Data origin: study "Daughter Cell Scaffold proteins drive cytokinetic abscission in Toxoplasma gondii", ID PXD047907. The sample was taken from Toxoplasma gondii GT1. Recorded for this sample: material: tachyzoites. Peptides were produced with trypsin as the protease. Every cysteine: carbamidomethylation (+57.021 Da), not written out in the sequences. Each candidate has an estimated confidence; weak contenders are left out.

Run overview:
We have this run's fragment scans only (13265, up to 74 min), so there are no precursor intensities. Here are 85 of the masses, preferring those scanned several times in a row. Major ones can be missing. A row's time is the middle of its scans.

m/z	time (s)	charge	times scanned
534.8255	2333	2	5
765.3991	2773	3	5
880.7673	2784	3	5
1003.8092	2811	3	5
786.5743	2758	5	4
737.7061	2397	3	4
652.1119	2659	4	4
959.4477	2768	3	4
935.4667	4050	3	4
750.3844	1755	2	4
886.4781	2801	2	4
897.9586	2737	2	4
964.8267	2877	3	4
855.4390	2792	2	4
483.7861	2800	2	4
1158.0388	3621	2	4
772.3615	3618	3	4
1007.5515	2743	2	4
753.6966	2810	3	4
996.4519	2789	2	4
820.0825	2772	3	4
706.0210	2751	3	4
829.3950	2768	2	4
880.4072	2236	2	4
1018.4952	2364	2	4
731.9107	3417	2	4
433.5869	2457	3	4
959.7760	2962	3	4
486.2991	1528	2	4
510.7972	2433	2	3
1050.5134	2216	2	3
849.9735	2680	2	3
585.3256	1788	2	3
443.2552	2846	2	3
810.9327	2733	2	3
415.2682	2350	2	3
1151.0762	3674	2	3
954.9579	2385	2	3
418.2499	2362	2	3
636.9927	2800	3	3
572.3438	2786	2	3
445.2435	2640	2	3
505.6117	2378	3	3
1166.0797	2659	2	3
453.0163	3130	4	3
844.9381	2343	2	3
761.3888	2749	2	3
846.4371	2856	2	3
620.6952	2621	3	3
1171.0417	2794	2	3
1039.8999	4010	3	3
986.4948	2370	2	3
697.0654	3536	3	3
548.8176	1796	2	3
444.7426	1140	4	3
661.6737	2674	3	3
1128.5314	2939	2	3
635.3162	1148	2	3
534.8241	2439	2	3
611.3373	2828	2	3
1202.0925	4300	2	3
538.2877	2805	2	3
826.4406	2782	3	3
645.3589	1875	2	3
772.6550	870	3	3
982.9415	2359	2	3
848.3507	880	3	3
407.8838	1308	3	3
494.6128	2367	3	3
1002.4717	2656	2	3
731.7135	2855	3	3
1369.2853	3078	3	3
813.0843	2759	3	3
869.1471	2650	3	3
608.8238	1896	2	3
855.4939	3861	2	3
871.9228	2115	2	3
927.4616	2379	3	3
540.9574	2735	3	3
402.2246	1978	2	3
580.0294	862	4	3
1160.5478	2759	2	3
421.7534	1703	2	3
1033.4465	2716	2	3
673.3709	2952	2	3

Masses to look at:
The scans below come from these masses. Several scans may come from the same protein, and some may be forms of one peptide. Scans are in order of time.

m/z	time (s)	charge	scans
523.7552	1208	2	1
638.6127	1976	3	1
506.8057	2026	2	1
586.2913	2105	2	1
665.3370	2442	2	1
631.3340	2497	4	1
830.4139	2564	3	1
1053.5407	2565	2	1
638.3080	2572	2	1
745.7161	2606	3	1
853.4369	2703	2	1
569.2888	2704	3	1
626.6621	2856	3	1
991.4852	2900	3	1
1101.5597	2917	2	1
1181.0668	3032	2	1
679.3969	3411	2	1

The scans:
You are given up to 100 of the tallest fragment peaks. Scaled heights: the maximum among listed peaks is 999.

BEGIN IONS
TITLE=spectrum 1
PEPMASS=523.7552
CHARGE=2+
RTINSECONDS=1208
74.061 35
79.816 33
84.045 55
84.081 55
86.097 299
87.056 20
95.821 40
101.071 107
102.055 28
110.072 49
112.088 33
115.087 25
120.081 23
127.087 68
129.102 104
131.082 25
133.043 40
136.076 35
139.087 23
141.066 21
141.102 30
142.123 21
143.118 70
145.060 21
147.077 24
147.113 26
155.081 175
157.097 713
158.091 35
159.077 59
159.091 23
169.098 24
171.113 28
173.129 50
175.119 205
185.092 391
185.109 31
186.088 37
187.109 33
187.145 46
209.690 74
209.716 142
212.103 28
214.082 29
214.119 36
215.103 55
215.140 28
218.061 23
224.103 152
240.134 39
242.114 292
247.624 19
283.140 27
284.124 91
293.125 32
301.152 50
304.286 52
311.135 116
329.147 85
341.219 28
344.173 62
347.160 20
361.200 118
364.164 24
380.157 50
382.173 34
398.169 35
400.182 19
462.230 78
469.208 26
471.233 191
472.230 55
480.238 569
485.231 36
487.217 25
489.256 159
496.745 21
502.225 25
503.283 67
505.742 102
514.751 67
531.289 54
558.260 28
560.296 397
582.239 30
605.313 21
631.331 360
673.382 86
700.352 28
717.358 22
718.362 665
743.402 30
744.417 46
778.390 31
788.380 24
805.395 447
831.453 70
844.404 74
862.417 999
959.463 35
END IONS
Candidate peptides:
- SPGSSAAQWR (prob. 99%)
Source protein: Uncharacterized protein (TGGT1_275650, A0A125YZ25)
Fragment matches: y1 (175.119), y2 (361.200), y3 (489.256), y4 (560.296), y5 (631.331), y6 (718.362), y7 (805.395), y8 (862.417), y9 (959.463), y9++ (480.238), b2 (185.092), b3 (242.114), b4 (329.147), b6 (487.217), b7 (558.260), y1-NH3 (158.091), y2-NH3 (344.173), y3-NH3 (472.230), y6-H2O (700.352), y7-NH3 (788.380), y8-H2O (844.404), y9-H2O++ (471.233), b3-H2O (224.103), b4-H2O (311.135), b5-H2O (398.169), b6-H2O (469.208), a2 (157.097), a3 (214.119), a4 (301.152), p-H2O++ (514.751), int PG-CO (127.087), int SA-CO (131.082), int SA-H2O (141.066), int GS (145.060), int PG (155.081), int SA (159.077), int PGSSA (400.182), imm. Q-NH3 (84.045), imm. Q (101.071), imm. R-NH3 (112.088), imm. W (159.091)

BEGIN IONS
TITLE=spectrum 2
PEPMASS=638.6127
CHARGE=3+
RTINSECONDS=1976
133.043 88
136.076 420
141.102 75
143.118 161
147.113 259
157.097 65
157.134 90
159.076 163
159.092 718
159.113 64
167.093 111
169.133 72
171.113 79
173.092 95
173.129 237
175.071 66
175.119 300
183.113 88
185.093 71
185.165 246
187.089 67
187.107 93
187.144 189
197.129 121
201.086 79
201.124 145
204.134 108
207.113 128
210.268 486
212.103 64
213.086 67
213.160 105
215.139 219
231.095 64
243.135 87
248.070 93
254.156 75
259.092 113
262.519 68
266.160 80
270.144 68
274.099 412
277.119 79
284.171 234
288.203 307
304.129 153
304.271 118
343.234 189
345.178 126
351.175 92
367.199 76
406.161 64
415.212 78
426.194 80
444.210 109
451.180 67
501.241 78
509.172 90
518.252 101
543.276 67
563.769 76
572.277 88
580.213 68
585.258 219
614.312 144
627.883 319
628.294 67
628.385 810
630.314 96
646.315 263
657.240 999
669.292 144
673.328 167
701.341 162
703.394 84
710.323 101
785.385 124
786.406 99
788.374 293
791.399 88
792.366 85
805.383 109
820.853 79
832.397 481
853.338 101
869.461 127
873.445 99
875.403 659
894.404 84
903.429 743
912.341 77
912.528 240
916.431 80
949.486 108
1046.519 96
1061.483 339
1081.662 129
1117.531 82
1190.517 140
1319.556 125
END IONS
Candidate peptides:
- ICSSFEEWSSSAQMHK (prob. 99%)
Source protein: Uncharacterized protein (TGGT1_275650, A0A125YZ25)
Fragment matches: y1 (147.113), y2 (284.171), y3 (415.212), y4 (543.276), y5 (614.312), y6 (701.341), y6++ (351.175), y7 (788.374), y8 (875.403), y9 (1061.483), y10 (1190.517), y11 (1319.556), y14++ (820.853), b7 (853.338), y2-H2O (266.160), int FEE (406.161), int SSFE (451.180), imm. C(cam) (133.043), imm. W (159.092)

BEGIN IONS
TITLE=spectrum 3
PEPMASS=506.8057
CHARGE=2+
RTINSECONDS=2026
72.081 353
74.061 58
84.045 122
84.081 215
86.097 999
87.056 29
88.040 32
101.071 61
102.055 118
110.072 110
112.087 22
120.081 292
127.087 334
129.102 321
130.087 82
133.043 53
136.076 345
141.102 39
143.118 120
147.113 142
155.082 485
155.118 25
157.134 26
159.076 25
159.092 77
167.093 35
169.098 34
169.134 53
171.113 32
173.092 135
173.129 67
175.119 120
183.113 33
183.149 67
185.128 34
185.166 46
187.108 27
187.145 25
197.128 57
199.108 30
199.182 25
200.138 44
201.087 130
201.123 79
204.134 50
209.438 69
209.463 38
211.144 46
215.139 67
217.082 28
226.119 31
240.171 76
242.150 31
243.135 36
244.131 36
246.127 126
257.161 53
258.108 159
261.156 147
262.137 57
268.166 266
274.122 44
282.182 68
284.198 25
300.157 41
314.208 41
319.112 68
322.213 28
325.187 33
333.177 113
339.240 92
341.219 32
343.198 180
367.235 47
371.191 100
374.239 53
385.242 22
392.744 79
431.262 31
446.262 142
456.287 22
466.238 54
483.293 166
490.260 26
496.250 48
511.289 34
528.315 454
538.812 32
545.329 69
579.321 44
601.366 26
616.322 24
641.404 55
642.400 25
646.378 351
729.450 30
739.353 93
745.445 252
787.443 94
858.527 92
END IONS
Candidate peptides:
- GPLVTVLADK (prob. 99%)
Source protein: Uncharacterized protein (TGGT1_275650, A0A125YZ25)
Fragment matches: y1 (147.113), y2 (262.137), y3 (333.177), y4 (446.262), y5 (545.329), y6 (646.378), y7 (745.445), y8 (858.527), b2 (155.082), b3 (268.166), b4 (367.235), y1-H2O (129.102), y1-NH3 (130.087), y2-H2O (244.131), a2 (127.087), a3 (240.171), a4 (339.240), int VLA (284.198), int LAD (300.157), int LVT (314.208), int TVLA (385.242), imm. V (72.081), imm. T (74.061), imm. K-NH3 (84.081), imm. L/I (86.097), imm. D (88.040)

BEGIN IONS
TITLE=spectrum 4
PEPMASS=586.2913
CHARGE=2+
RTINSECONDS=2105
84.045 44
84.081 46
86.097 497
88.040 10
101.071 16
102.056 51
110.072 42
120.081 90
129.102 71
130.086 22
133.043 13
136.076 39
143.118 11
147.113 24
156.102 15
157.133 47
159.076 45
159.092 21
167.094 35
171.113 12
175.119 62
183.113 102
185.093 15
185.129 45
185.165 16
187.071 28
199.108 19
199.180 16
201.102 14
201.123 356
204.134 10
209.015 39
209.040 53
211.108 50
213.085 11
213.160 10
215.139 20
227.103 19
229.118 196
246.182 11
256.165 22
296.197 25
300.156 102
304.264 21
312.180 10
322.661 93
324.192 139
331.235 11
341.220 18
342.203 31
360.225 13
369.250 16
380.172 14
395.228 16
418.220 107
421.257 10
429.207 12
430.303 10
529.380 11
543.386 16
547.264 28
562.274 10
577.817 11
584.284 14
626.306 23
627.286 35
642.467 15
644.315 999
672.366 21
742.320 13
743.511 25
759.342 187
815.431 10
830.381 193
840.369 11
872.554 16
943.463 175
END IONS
Candidate peptides:
- EVLADPEGWR (prob. 99%)
Source protein: Uncharacterized protein (TGGT1_275650, A0A125YZ25)
Fragment matches: y1 (175.119), y3 (418.220), y4 (547.264), y5 (644.315), y5++ (322.661), y6 (759.342), y6++ (380.172), y7 (830.381), y8 (943.463), b2 (229.118), b3 (342.203), y5-H2O (626.306), y5-NH3 (627.286), y6-NH3 (742.320), b2-H2O (211.108), b3-H2O (324.192), b4-H2O (395.228), a1 (102.056), a2 (201.123), int LA-CO (157.133), int AD-CO (159.076), int DP-CO (185.093), int LA (185.129), int VL-CO (185.165), int AD (187.071), int PE-CO (199.108), int DP (213.085), int VL (213.160), int PE (227.103), int LAD (300.156), imm. E-H2O (84.045), imm. L/I (86.097), imm. D (88.040), imm. W (159.092)

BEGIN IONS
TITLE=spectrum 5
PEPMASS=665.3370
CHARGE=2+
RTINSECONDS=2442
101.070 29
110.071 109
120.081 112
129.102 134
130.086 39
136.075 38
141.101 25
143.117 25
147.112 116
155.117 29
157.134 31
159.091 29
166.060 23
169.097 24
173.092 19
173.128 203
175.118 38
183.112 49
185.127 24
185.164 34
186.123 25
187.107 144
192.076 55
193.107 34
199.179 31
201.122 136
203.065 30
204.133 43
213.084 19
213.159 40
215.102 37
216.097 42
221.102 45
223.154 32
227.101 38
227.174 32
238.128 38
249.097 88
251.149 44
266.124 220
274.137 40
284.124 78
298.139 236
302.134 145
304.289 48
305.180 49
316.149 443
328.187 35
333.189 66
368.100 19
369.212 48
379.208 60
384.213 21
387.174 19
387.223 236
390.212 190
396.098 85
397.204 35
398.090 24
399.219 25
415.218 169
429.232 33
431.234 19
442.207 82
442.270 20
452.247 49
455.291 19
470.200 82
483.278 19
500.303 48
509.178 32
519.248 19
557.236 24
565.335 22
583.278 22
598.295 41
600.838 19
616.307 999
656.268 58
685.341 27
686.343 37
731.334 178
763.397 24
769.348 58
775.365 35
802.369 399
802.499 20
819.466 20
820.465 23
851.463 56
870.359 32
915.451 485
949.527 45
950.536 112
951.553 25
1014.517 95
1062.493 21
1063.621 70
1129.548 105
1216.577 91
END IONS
Candidate peptides:
- LSDVLADPEGWK (prob. 99%)
Source protein: Uncharacterized protein (TGGT1_275650, A0A125YZ25)
Fragment matches: y1 (147.112), y2 (333.189), y3 (390.212), y4 (519.248), y5 (616.307), y6 (731.334), y7 (802.369), y8 (915.451), y9 (1014.517), y10 (1129.548), y11 (1216.577), b2 (201.122), b3 (316.149), b4 (415.218), y1-H2O (129.102), y1-NH3 (130.086), y5-H2O (598.295), b2-H2O (183.112), b3-H2O (298.139), b4-H2O (397.204), a2 (173.128), a4 (387.223), int LA-CO (157.134), int LA (185.127), int VL-CO (185.164), int DV-CO (187.107), int SD (203.065), int VL (213.159), int DV (215.102), int PE (227.101), int ADP (284.124), int SDV (302.134), int DVL (328.187), int DVLA (399.219), int PEGW (470.200), imm. W (159.091)

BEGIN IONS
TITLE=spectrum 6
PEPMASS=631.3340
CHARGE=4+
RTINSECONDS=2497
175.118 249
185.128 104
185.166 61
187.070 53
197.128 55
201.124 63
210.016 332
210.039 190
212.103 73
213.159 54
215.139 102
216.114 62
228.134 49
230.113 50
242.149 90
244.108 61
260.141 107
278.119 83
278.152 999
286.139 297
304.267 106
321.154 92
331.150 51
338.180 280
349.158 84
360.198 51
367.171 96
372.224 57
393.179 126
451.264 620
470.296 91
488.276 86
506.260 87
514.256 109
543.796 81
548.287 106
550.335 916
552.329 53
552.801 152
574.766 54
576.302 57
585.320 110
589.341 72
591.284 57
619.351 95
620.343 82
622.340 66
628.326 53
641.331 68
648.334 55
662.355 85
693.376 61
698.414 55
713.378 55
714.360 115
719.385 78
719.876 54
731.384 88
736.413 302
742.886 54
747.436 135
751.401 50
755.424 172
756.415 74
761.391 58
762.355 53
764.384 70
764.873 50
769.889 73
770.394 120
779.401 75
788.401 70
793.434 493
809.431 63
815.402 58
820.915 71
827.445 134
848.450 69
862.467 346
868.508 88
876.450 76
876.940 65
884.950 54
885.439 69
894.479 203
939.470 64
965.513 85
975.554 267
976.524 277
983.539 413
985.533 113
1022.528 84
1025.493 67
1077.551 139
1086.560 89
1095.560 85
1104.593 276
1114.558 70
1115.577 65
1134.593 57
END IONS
Candidate peptides:
- QTHPGPLKDVLQADGATGWVLYR (prob. 99%)
Source protein: Uncharacterized protein (TGGT1_275650, A0A125YZ25)
Fragment matches: y1 (175.118), y2 (338.180), y3 (451.264), y4 (550.335), y5 (736.413), y6 (793.434), y7 (894.479), y8 (965.513), y9 (1022.528), y20+++ (719.385), b2 (230.113), b3 (367.171), b7 (731.384), b13++ (693.376), b15++ (779.401), y2-NH3 (321.154), y5-NH3++ (360.198), b2-H2O (212.103), b3-H2O (349.158), b7-H2O (713.378), b7-NH3 (714.360), b11-NH3++ (585.320), b15-H2O++ (770.394), b18-H2O++ (884.950), b18-NH3++ (885.439)
Further peaks fit a co-eluting peptide: GVELDKLLDMK, charge 2, m/z 630.85; its peaks: y2 (278.152), b3 (286.139), y3 (393.179), y4 (506.260), y6 (747.436), b7 (755.424), y7 (862.467), b8 (868.508), y8 (975.554), b9 (983.539), y9 (1104.593)

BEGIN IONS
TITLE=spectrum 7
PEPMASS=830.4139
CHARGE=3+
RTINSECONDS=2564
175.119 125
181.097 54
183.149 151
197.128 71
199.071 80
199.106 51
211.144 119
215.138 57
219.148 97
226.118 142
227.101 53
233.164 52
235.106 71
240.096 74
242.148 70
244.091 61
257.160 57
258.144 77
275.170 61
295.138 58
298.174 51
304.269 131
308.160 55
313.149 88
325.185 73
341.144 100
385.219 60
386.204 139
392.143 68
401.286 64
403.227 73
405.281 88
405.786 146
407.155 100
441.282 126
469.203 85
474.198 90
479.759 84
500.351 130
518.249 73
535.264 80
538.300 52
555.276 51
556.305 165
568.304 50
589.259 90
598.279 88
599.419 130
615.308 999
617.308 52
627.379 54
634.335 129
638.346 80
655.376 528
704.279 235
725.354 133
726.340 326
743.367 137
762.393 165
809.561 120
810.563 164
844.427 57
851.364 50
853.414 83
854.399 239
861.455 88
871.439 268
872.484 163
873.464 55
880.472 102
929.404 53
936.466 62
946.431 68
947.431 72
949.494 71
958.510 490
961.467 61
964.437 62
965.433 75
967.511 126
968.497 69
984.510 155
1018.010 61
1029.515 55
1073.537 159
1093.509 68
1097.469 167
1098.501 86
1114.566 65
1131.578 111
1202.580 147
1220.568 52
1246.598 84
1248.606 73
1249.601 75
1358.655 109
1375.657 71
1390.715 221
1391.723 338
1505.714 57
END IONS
Candidate peptides:
- KNVVDVPQSFEDFLQQPDQQK (prob. 99%)
Source protein: Uncharacterized protein (TGGT1_275650, A0A125YZ25)
Fragment matches: y2 (275.170), y3 (403.227), y4 (518.249), y5 (615.308), y5++ (308.160), y6 (743.367), y7 (871.439), y8 (984.510), y9 (1131.578), y10 (1246.598), y11 (1375.657), b4 (441.282), b5 (556.305), b6 (655.376), b8 (880.472), b9 (967.511), b12 (1358.655), b13 (1505.714), y2-H2O (257.160), y2-NH3 (258.144), y3-H2O (385.219), y3-NH3 (386.204), y5-NH3 (598.279), y6-H2O (725.354), y6-NH3 (726.340), y7-H2O (853.414), y7-NH3 (854.399), y9-NH3 (1114.566), b2-NH3 (226.118), b3-NH3 (325.185), b5-H2O (538.300), b6-NH3 (638.346), b9-H2O (949.494), a6 (627.379), int VP (197.128), int SF (235.106), int LQ (242.148), int DQ (244.091), int PQS-H2O (295.138), int PQS (313.149), int QPD (341.144), int FED (392.143), int QQPD (469.203), int PQSFE (589.259)

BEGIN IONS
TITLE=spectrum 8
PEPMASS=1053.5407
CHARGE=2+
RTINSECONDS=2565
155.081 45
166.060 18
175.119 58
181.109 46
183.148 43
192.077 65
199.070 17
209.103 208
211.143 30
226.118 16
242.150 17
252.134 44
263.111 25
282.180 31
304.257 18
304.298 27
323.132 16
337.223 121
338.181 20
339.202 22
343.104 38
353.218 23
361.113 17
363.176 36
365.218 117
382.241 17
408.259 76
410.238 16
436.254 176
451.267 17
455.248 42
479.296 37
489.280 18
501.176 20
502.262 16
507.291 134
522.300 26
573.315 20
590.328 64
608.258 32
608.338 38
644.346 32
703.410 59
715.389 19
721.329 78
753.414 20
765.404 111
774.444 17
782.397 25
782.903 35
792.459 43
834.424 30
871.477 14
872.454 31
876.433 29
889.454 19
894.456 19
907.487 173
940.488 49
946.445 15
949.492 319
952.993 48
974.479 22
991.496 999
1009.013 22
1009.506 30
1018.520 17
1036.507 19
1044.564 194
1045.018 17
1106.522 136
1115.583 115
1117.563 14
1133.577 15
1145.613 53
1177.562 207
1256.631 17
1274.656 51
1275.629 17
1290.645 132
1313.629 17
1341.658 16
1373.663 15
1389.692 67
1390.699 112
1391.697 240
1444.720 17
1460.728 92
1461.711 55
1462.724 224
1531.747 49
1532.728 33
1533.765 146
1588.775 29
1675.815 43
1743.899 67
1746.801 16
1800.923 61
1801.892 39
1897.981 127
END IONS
Candidate peptides:
- AHPGPLAATLADPEGWALYR (prob. 99%)
Source protein: Uncharacterized protein (TGGT1_275650, A0A125YZ25)
Fragment matches: y1 (175.119), y2 (338.181), y3 (451.267), y4 (522.300), y6 (765.404), y8 (991.496), y9 (1106.522), y10 (1177.562), y11 (1290.645), y12 (1391.697), y13 (1462.724), y14 (1533.765), y16 (1743.899), y16++ (872.454), y17 (1800.923), y18 (1897.981), y18++ (949.492), b2 (209.103), b4 (363.176), b6 (573.315), b7 (644.346), b8 (715.389), b12 (1115.583), y7-H2O (876.433), y8-NH3 (974.479), y13-H2O (1444.720), y18-H2O++ (940.488), y19-H2O++ (1009.013), y19-NH3++ (1009.506), a2 (181.109), p-NH3++ (1045.018), int PG (155.081), int PL-CO (183.148), int PL (211.143), int PGP (252.134), int PLA (282.180), int GPLA (339.202), int PLAA (353.218), int PGPL (365.218), int PGPLA (436.254), int PGPLAA (507.291)

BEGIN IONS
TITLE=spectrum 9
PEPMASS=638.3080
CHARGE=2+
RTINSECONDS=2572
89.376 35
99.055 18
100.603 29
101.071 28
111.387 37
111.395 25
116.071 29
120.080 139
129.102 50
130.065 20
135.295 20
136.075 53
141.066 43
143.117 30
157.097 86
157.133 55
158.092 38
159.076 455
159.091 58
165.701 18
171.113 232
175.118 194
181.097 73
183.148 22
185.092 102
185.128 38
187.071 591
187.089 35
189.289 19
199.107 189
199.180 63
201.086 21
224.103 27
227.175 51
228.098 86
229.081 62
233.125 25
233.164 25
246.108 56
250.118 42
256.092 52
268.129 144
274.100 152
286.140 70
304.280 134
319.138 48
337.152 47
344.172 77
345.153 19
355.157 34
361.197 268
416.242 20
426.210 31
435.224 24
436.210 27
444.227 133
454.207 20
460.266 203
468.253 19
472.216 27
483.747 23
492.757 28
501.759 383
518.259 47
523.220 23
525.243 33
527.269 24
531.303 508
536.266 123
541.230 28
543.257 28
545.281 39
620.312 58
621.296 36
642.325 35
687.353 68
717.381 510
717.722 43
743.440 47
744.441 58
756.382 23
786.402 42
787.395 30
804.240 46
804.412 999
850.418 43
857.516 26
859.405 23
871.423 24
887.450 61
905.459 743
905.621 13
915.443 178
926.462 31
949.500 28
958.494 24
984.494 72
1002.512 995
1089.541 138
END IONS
Candidate peptides:
- DASPTSWAVWR (prob. 99%)
Source protein: Uncharacterized protein (TGGT1_275650, A0A125YZ25)
Fragment matches: y1 (175.118), y2 (361.197), y3 (460.266), y4 (531.303), y5 (717.381), y6 (804.412), y7 (905.459), y8 (1002.512), y8++ (501.759), y9 (1089.541), y9++ (545.281), b2 (187.071), b3 (274.100), y1-NH3 (158.092), y2-NH3 (344.172), y6-H2O (786.402), y7-H2O (887.450), y7-H2O++ (444.227), y8-H2O (984.494), y8-H2O++ (492.757), y9-H2O++ (536.266), b3-H2O (256.092), a2 (159.076), a3 (246.108), int AV-CO (143.117), int SP-CO (157.097), int AV (171.113), int PT-H2O (181.097), int SP (185.092), int PT (199.107), int SPT-H2O (268.129), int SPT (286.140), int SWA (345.153), int PTSW (472.216), int PTSWA (543.257), int PTSWAV (642.325), imm. W (159.091)

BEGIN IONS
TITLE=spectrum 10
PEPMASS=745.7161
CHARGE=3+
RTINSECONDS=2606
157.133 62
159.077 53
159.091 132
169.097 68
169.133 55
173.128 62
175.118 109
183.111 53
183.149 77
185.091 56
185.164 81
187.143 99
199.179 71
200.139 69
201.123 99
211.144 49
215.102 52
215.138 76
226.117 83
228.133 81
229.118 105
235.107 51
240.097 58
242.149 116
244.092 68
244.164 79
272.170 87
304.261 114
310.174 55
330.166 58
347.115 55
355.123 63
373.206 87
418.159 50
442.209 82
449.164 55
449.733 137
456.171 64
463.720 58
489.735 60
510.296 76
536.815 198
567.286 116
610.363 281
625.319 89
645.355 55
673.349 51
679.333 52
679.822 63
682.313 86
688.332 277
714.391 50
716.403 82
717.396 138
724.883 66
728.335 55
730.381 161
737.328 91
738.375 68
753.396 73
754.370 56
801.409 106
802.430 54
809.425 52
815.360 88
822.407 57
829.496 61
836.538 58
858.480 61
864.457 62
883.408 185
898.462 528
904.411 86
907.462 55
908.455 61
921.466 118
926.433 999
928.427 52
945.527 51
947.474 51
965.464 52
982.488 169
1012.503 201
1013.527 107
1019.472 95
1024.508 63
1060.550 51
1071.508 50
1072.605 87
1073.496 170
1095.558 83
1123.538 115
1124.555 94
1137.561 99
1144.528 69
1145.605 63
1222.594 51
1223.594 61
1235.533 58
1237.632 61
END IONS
Candidate peptides:
- DNKGPLEEVLQNPAGYSLYK (prob. 99%)
Source protein: Uncharacterized protein (TGGT1_275650, A0A125YZ25)
Fragment matches: y2 (310.174), y4 (510.296), y5 (673.349), y6 (730.381), y7 (801.409), y8 (898.462), y8++ (449.733), y9 (1012.503), y19++ (1060.550), b6 (625.319), b7 (754.370), b8 (883.408), b8++ (442.209), b9 (982.488), b10 (1095.558), y10-NH3 (1123.538), b7-NH3 (737.328), b9-NH3 (965.464), int PAG (226.117)

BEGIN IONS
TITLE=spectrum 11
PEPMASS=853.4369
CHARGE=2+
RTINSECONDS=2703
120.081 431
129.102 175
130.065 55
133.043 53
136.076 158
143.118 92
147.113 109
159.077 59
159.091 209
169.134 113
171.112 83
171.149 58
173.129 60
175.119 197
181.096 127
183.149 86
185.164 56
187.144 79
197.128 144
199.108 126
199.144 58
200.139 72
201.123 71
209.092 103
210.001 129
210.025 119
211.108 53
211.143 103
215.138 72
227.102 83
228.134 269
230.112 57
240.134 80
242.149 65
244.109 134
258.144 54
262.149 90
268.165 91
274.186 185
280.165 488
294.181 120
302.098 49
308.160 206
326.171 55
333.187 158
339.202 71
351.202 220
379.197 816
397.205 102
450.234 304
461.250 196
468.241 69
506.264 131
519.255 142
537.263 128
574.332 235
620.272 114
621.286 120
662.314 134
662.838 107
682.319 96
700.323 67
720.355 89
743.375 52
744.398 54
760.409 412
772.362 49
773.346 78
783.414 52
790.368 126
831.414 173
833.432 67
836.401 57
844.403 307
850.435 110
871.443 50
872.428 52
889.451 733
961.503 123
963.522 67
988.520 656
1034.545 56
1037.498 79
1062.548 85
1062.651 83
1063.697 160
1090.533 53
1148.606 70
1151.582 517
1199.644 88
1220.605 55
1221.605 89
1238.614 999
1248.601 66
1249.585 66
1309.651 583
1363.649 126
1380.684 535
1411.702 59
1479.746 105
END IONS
Candidate peptides:
- EPVAASYVEWLQASR (prob. 99%)
Source protein: Uncharacterized protein (TGGT1_275650, A0A125YZ25)
Fragment matches: y1 (175.119), y2 (262.149), y3 (333.187), y4 (461.250), y5 (574.332), y6 (760.409), y7 (889.451), y8 (988.520), y9 (1151.582), y10 (1238.614), y11 (1309.651), y12 (1380.684), y13 (1479.746), b2 (227.102), b3 (326.171), b4 (397.205), b5 (468.241), y6-NH3 (743.375), y7-H2O (871.443), y7-NH3 (872.428), y10-H2O (1220.605), y12-NH3 (1363.649), b2-H2O (209.092), b3-H2O (308.160), b4-H2O (379.197), b5-H2O (450.234), b6-H2O (537.263), b7-H2O (700.323), a2 (199.108), int VA-CO (143.118), int AS (159.077), int PV-CO (169.134), int VA (171.112), int PV (197.128), int AAS (230.112), int LQ (242.149), int PVA (268.165), int PVAA (339.202), imm. Y (136.076), imm. W (159.091)

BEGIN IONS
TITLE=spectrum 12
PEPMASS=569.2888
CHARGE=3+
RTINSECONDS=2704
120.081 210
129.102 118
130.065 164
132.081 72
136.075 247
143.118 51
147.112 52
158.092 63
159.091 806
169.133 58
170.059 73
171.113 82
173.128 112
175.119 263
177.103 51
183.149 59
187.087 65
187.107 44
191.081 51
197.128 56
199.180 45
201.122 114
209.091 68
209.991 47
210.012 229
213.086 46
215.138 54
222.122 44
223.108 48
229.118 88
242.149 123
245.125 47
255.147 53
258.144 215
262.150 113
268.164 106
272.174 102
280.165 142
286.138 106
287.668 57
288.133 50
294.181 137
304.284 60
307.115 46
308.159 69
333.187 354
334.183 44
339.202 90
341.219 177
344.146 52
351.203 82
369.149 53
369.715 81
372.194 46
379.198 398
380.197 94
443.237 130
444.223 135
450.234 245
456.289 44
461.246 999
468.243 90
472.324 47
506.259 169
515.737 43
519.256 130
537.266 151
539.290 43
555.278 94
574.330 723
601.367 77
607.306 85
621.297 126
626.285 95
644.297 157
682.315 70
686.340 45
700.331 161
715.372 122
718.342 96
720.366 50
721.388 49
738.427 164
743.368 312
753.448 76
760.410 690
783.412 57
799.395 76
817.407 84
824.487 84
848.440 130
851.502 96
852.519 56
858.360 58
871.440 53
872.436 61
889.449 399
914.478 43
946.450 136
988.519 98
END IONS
The same neutral mass as scan 11, at another charge and at about the same time. Shared peaks include that scan's y1, y2, y3, y4, y5, y6, y7 and y8.
Candidate peptides:
- EPVAASYVEWLQASR (prob. 99%)
Source protein: Uncharacterized protein (TGGT1_275650, A0A125YZ25)
Fragment matches: y1 (175.119), y2 (262.150), y3 (333.187), y4 (461.246), y5 (574.330), y5++ (287.668), y6 (760.410), y7 (889.449), y8 (988.519), b5 (468.243), b6 (555.278), b7 (718.342), b8 (817.407), b9 (946.450), y1-NH3 (158.092), y2-NH3 (245.125), y4-H2O (443.237), y4-NH3 (444.223), y4-H2O++ (222.122), y6-NH3++ (372.194), y7-H2O (871.440), b2-H2O (209.091), b3-H2O (308.159), b4-H2O (379.198), b5-H2O (450.234), b6-H2O (537.266), b7-H2O (700.331), b8-H2O (799.395), int VA-CO (143.118), int PV-CO (169.133), int VA (171.113), int PV (197.128), int VE-CO (201.122), int VE (229.118), int LQ (242.149), int PVA (268.164), int PVAA (339.202), imm. Y (136.075), imm. W (159.091)

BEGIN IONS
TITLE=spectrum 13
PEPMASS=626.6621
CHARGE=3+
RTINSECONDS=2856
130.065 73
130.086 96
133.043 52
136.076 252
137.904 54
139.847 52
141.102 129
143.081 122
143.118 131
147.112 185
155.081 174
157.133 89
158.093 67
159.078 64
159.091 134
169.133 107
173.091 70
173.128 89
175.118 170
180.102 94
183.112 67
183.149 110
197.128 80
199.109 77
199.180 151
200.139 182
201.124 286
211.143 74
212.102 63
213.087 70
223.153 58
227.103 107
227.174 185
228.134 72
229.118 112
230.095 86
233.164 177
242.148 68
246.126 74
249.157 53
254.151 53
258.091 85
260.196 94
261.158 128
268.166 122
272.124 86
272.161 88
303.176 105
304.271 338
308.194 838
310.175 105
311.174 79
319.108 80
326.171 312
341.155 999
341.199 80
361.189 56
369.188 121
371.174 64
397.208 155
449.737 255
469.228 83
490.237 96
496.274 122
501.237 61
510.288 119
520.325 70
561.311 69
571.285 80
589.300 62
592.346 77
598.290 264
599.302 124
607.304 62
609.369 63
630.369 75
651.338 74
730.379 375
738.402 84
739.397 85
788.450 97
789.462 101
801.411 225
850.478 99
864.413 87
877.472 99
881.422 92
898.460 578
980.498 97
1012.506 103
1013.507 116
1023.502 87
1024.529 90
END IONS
Against scan 10, the neutral mass is about 357.16 Da lighter. Recurring here: that scan's y2, y4, y6, y7, y8, y8++ and y9. Moved by the same mass: that scan's b7 to 397.208 (b4 here), b10 to 738.402 (b7 here).
Candidate peptides:
- GPLEEVLQNPAGYSLYK (prob. 98%)
Source protein: Uncharacterized protein (TGGT1_275650, A0A125YZ25)
Fragment matches: y1 (147.112), y2 (310.175), y4 (510.288), y6 (730.379), y7 (801.411), y8 (898.460), y8++ (449.737), y9 (1012.506), b2 (155.081), b3 (268.166), b4 (397.208), b7 (738.402), b9 (980.498), y1-NH3 (130.086), b6-H2O (607.304), int PLEE (469.228), int PAGYSL (589.300), imm. Y (136.076), y9 13C (1013.507)

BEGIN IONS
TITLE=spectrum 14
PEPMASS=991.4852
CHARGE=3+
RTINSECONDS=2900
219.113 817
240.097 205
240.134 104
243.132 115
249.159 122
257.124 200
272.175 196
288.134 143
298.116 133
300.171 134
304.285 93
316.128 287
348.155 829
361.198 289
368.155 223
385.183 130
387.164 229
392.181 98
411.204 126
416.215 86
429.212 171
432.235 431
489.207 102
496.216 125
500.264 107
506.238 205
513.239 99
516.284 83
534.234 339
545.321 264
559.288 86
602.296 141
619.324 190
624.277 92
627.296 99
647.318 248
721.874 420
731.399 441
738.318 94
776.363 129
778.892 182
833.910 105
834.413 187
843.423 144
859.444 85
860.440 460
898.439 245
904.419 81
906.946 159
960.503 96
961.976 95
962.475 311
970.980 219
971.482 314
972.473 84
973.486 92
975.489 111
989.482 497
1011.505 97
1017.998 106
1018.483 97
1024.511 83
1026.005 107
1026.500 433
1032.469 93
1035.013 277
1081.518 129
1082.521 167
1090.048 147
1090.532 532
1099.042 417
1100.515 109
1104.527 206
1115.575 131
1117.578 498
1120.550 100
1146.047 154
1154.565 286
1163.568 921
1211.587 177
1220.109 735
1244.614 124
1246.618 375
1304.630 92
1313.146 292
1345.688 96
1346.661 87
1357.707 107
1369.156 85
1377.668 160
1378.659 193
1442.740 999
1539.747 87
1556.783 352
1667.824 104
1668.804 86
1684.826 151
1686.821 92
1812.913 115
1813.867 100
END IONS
Candidate peptides:
- FAEWLEQQQQQNPVEKEEWLAWR (prob. 99%)
Source protein: Uncharacterized protein (TGGT1_275650, A0A125YZ25)
Fragment matches: y2 (361.198), y3 (432.235), y4 (545.321), y5 (731.399), y6 (860.440), y7 (989.482), y8 (1117.578), y8++ (559.288), y9 (1246.618), y10 (1345.688), y11 (1442.740), y11++ (721.874), y12 (1556.783), y12++ (778.892), y14 (1812.913), y14++ (906.946), y15++ (970.980), y16++ (1035.013), y17++ (1099.042), y18++ (1163.568), y19++ (1220.109), y20++ (1313.146), y21++ (1377.668), b2 (219.113), b3 (348.155), b4 (534.234), b5 (647.318), b6 (776.363), b7 (904.419), b8 (1032.469), y12-NH3 (1539.747), y13-NH3 (1667.824), y13-NH3++ (834.413), y14-NH3++ (898.439), y15-H2O++ (961.976), y15-NH3++ (962.475), y16-H2O++ (1026.005), y16-NH3++ (1026.500), y17-NH3++ (1090.532), y18-H2O++ (1154.565), y19-NH3++ (1211.587), y20-NH3++ (1304.630), y21-NH3++ (1369.156), a4 (506.238), a5 (619.324), int LE (243.132), int QQ (257.124), int WL-CO (272.175), int EW-CO (288.134), int EW-H2O (298.116), int WL (300.171), int EW (316.128), int QQQ (385.183), int AEW (387.164), int EWL-H2O (411.204), int EWL (429.212), int QQQQ (513.239), y15++ 13C (971.482)

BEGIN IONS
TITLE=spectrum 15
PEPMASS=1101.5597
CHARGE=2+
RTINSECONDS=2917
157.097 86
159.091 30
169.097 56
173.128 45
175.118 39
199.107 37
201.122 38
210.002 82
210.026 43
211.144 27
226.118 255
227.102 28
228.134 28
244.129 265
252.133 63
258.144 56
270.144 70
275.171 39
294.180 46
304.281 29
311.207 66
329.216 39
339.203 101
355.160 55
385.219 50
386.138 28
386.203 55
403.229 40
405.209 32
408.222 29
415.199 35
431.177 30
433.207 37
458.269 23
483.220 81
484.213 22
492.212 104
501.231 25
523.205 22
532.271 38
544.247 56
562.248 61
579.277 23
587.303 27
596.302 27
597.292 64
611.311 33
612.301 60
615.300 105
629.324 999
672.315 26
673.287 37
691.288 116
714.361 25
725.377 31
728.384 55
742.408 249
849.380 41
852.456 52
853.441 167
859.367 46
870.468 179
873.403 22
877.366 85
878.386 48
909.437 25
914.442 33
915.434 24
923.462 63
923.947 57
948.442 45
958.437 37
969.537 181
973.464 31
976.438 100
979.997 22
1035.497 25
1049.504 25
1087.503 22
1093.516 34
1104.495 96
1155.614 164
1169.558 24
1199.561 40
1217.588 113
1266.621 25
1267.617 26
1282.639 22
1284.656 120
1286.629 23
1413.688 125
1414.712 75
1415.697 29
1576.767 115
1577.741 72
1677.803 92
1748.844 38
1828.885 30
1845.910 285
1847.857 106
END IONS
Candidate peptides:
- GVSLPATYEEWVQLPEQQK (prob. 99%)
Source protein: Uncharacterized protein (TGGT1_275650, A0A125YZ25)
Fragment matches: y2 (275.171), y3 (403.229), y4 (532.271), y5 (629.324), y6 (742.408), y7 (870.468), y8 (969.537), y9 (1155.614), y10 (1284.656), y11 (1413.688), y12 (1576.767), y13 (1677.803), y14 (1748.844), y15 (1845.910), y16++ (979.997), b2 (157.097), b3 (244.129), y2-NH3 (258.144), y3-H2O (385.219), y3-NH3 (386.203), y5-H2O (611.311), y5-NH3 (612.301), y6-NH3 (725.377), y7-H2O (852.456), y7-NH3 (853.441), y15-NH3 (1828.885), y15-H2O++ (914.442), b3-H2O (226.118), b4-H2O (339.203), int PA (169.097), int SL-CO (173.128), int PE-CO (199.107), int SL (201.122), int LP (211.144), int PE (227.102), int VQ (228.134), int PAT-H2O (252.133), int PAT (270.144), int PEQ (355.160), int EWV (415.199), int PATY (433.207), int PEQQ (483.220), int TYEE (523.205), int PATYE (562.248), int PATYEE (691.288), imm. W (159.091)

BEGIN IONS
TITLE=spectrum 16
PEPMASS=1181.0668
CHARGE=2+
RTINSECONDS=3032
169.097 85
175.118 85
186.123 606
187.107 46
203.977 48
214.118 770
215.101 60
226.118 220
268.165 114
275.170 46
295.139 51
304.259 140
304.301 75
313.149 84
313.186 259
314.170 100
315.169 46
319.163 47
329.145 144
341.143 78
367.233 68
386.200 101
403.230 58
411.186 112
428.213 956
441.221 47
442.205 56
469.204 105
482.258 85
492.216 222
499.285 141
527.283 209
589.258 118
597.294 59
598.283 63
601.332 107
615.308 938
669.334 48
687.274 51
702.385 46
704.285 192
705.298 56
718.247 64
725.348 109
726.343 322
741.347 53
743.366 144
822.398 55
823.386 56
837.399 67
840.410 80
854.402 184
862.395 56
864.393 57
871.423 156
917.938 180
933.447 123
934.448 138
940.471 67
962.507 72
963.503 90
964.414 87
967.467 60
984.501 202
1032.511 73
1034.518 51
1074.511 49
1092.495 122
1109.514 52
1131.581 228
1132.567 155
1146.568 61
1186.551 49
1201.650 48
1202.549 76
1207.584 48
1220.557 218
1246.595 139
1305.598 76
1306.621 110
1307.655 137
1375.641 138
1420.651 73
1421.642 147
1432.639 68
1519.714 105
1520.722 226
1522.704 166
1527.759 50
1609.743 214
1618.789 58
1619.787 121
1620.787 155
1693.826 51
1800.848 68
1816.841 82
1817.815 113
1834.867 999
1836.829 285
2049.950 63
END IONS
Against scan 7, the neutral mass is about 128.10 Da lighter. Recurring here: scan 7's y3, y5, y6, y7, y8, y9, y10 and y11. Shifted by that mass: scan 7's b4 to 313.186 (b3 here), b5 to 428.213 (b4 here), b6 to 527.283 (b5 here).
Candidate peptides:
- NVVDVPQSFEDFLQQPDQQK (prob. 99%)
Source protein: Uncharacterized protein (TGGT1_275650, A0A125YZ25)
Fragment matches: y2 (275.170), y3 (403.230), y5 (615.308), y6 (743.366), y7 (871.423), y8 (984.501), y9 (1131.581), y10 (1246.595), y11 (1375.641), y12 (1522.704), y13 (1609.743), y15 (1834.867), y15++ (917.938), y16++ (967.467), y18++ (1074.511), b2 (214.118), b3 (313.186), b4 (428.213), b5 (527.283), b14 (1618.789), y3-NH3 (386.200), y5-H2O (597.294), y5-NH3 (598.283), y6-H2O (725.348), y6-NH3 (726.343), y7-NH3 (854.402), y15-H2O (1816.841), y15-NH3 (1817.815), b4-NH3 (411.186), b8-NH3 (822.398), a2 (186.123), a5 (499.285), int VD-CO (187.107), int VD (215.101), int PQ (226.118), int PQS-H2O (295.139), int PQS (313.149), int VVD (314.170), int QPD (341.143), int QQPD (469.204), int PQSFE (589.258), int PQSFED (704.285)

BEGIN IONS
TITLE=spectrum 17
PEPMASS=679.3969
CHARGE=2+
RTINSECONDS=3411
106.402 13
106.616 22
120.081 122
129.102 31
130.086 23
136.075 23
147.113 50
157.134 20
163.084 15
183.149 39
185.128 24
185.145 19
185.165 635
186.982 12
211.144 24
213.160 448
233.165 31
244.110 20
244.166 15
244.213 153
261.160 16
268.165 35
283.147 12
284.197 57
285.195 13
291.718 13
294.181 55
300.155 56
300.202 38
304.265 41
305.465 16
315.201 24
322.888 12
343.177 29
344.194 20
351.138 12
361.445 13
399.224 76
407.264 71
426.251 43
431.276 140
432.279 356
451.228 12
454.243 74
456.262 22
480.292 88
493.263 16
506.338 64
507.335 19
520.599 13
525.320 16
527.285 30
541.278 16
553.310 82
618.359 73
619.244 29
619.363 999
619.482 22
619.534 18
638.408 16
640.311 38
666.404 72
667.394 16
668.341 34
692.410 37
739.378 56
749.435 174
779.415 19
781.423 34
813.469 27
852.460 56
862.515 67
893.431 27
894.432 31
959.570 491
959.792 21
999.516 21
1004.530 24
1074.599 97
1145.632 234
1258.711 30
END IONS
Candidate peptides:
- VLADPLGWVLFK (prob. 99%)
Source protein: Uncharacterized protein (TGGT1_275650, A0A125YZ25)
Fragment matches: y1 (147.113), y2 (294.181), y3 (407.264), y4 (506.338), y5 (692.410), y6 (749.435), y7 (862.515), y8 (959.570), y8++ (480.292), y9 (1074.599), y10 (1145.632), y11 (1258.711), b2 (213.160), b3 (284.197), b4 (399.224), b8 (852.460), y1-H2O (129.102), y1-NH3 (130.086), a2 (185.165), int LA-CO (157.134), int PL-CO (183.149), int LA (185.128), int PL (211.144), int LF-CO (233.165), int GW (244.110), int LF (261.160), int PLG (268.165), int LAD (300.155), int GWV (343.177), int PLGW (454.243), int LGWV (456.262), int PLGWV (553.310), imm. F (120.081)

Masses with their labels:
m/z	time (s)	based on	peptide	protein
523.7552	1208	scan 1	SPGSSAAQWR	Uncharacterized protein (A0A125YZ25)
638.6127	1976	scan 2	ICSSFEEWSSSAQMHK	Uncharacterized protein (A0A125YZ25)
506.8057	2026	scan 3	GPLVTVLADK	Uncharacterized protein (A0A125YZ25)
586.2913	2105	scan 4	EVLADPEGWR	Uncharacterized protein (A0A125YZ25)
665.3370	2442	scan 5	LSDVLADPEGWK	Uncharacterized protein (A0A125YZ25)
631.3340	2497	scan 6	QTHPGPLKDVLQADGATGWVLYR	Uncharacterized protein (A0A125YZ25)
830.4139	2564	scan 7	KNVVDVPQSFEDFLQQPDQQK	Uncharacterized protein (A0A125YZ25)
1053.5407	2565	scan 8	AHPGPLAATLADPEGWALYR	Uncharacterized protein (A0A125YZ25)
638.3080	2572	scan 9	DASPTSWAVWR	Uncharacterized protein (A0A125YZ25)
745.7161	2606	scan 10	DNKGPLEEVLQNPAGYSLYK	Uncharacterized protein (A0A125YZ25)
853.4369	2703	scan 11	EPVAASYVEWLQASR	Uncharacterized protein (A0A125YZ25)
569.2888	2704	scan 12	EPVAASYVEWLQASR	Uncharacterized protein (A0A125YZ25)
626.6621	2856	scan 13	GPLEEVLQNPAGYSLYK	Uncharacterized protein (A0A125YZ25)
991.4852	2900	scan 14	FAEWLEQQQQQNPVEKEEWLAWR	Uncharacterized protein (A0A125YZ25)
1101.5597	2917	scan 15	GVSLPATYEEWVQLPEQQK	Uncharacterized protein (A0A125YZ25)
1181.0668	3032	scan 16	NVVDVPQSFEDFLQQPDQQK	Uncharacterized protein (A0A125YZ25)
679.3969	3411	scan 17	VLADPLGWVLFK	Uncharacterized protein (A0A125YZ25)

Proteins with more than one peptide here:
- Scans 1, 2, 3, 4, 5, 6, 7, 8, 9, 10, 11, 12, 13, 14, 15, 16 and 17: 16 peptides of Uncharacterized protein (TGGT1_275650, A0A125YZ25). These scans cover residues 45-64, 104-113, 154-173, 252-262, 290-308, 367-376, 491-513, 556-567, 626-646, 662-671, 688-703, 802-824, 831-842 and 853-867 of its 877 residues.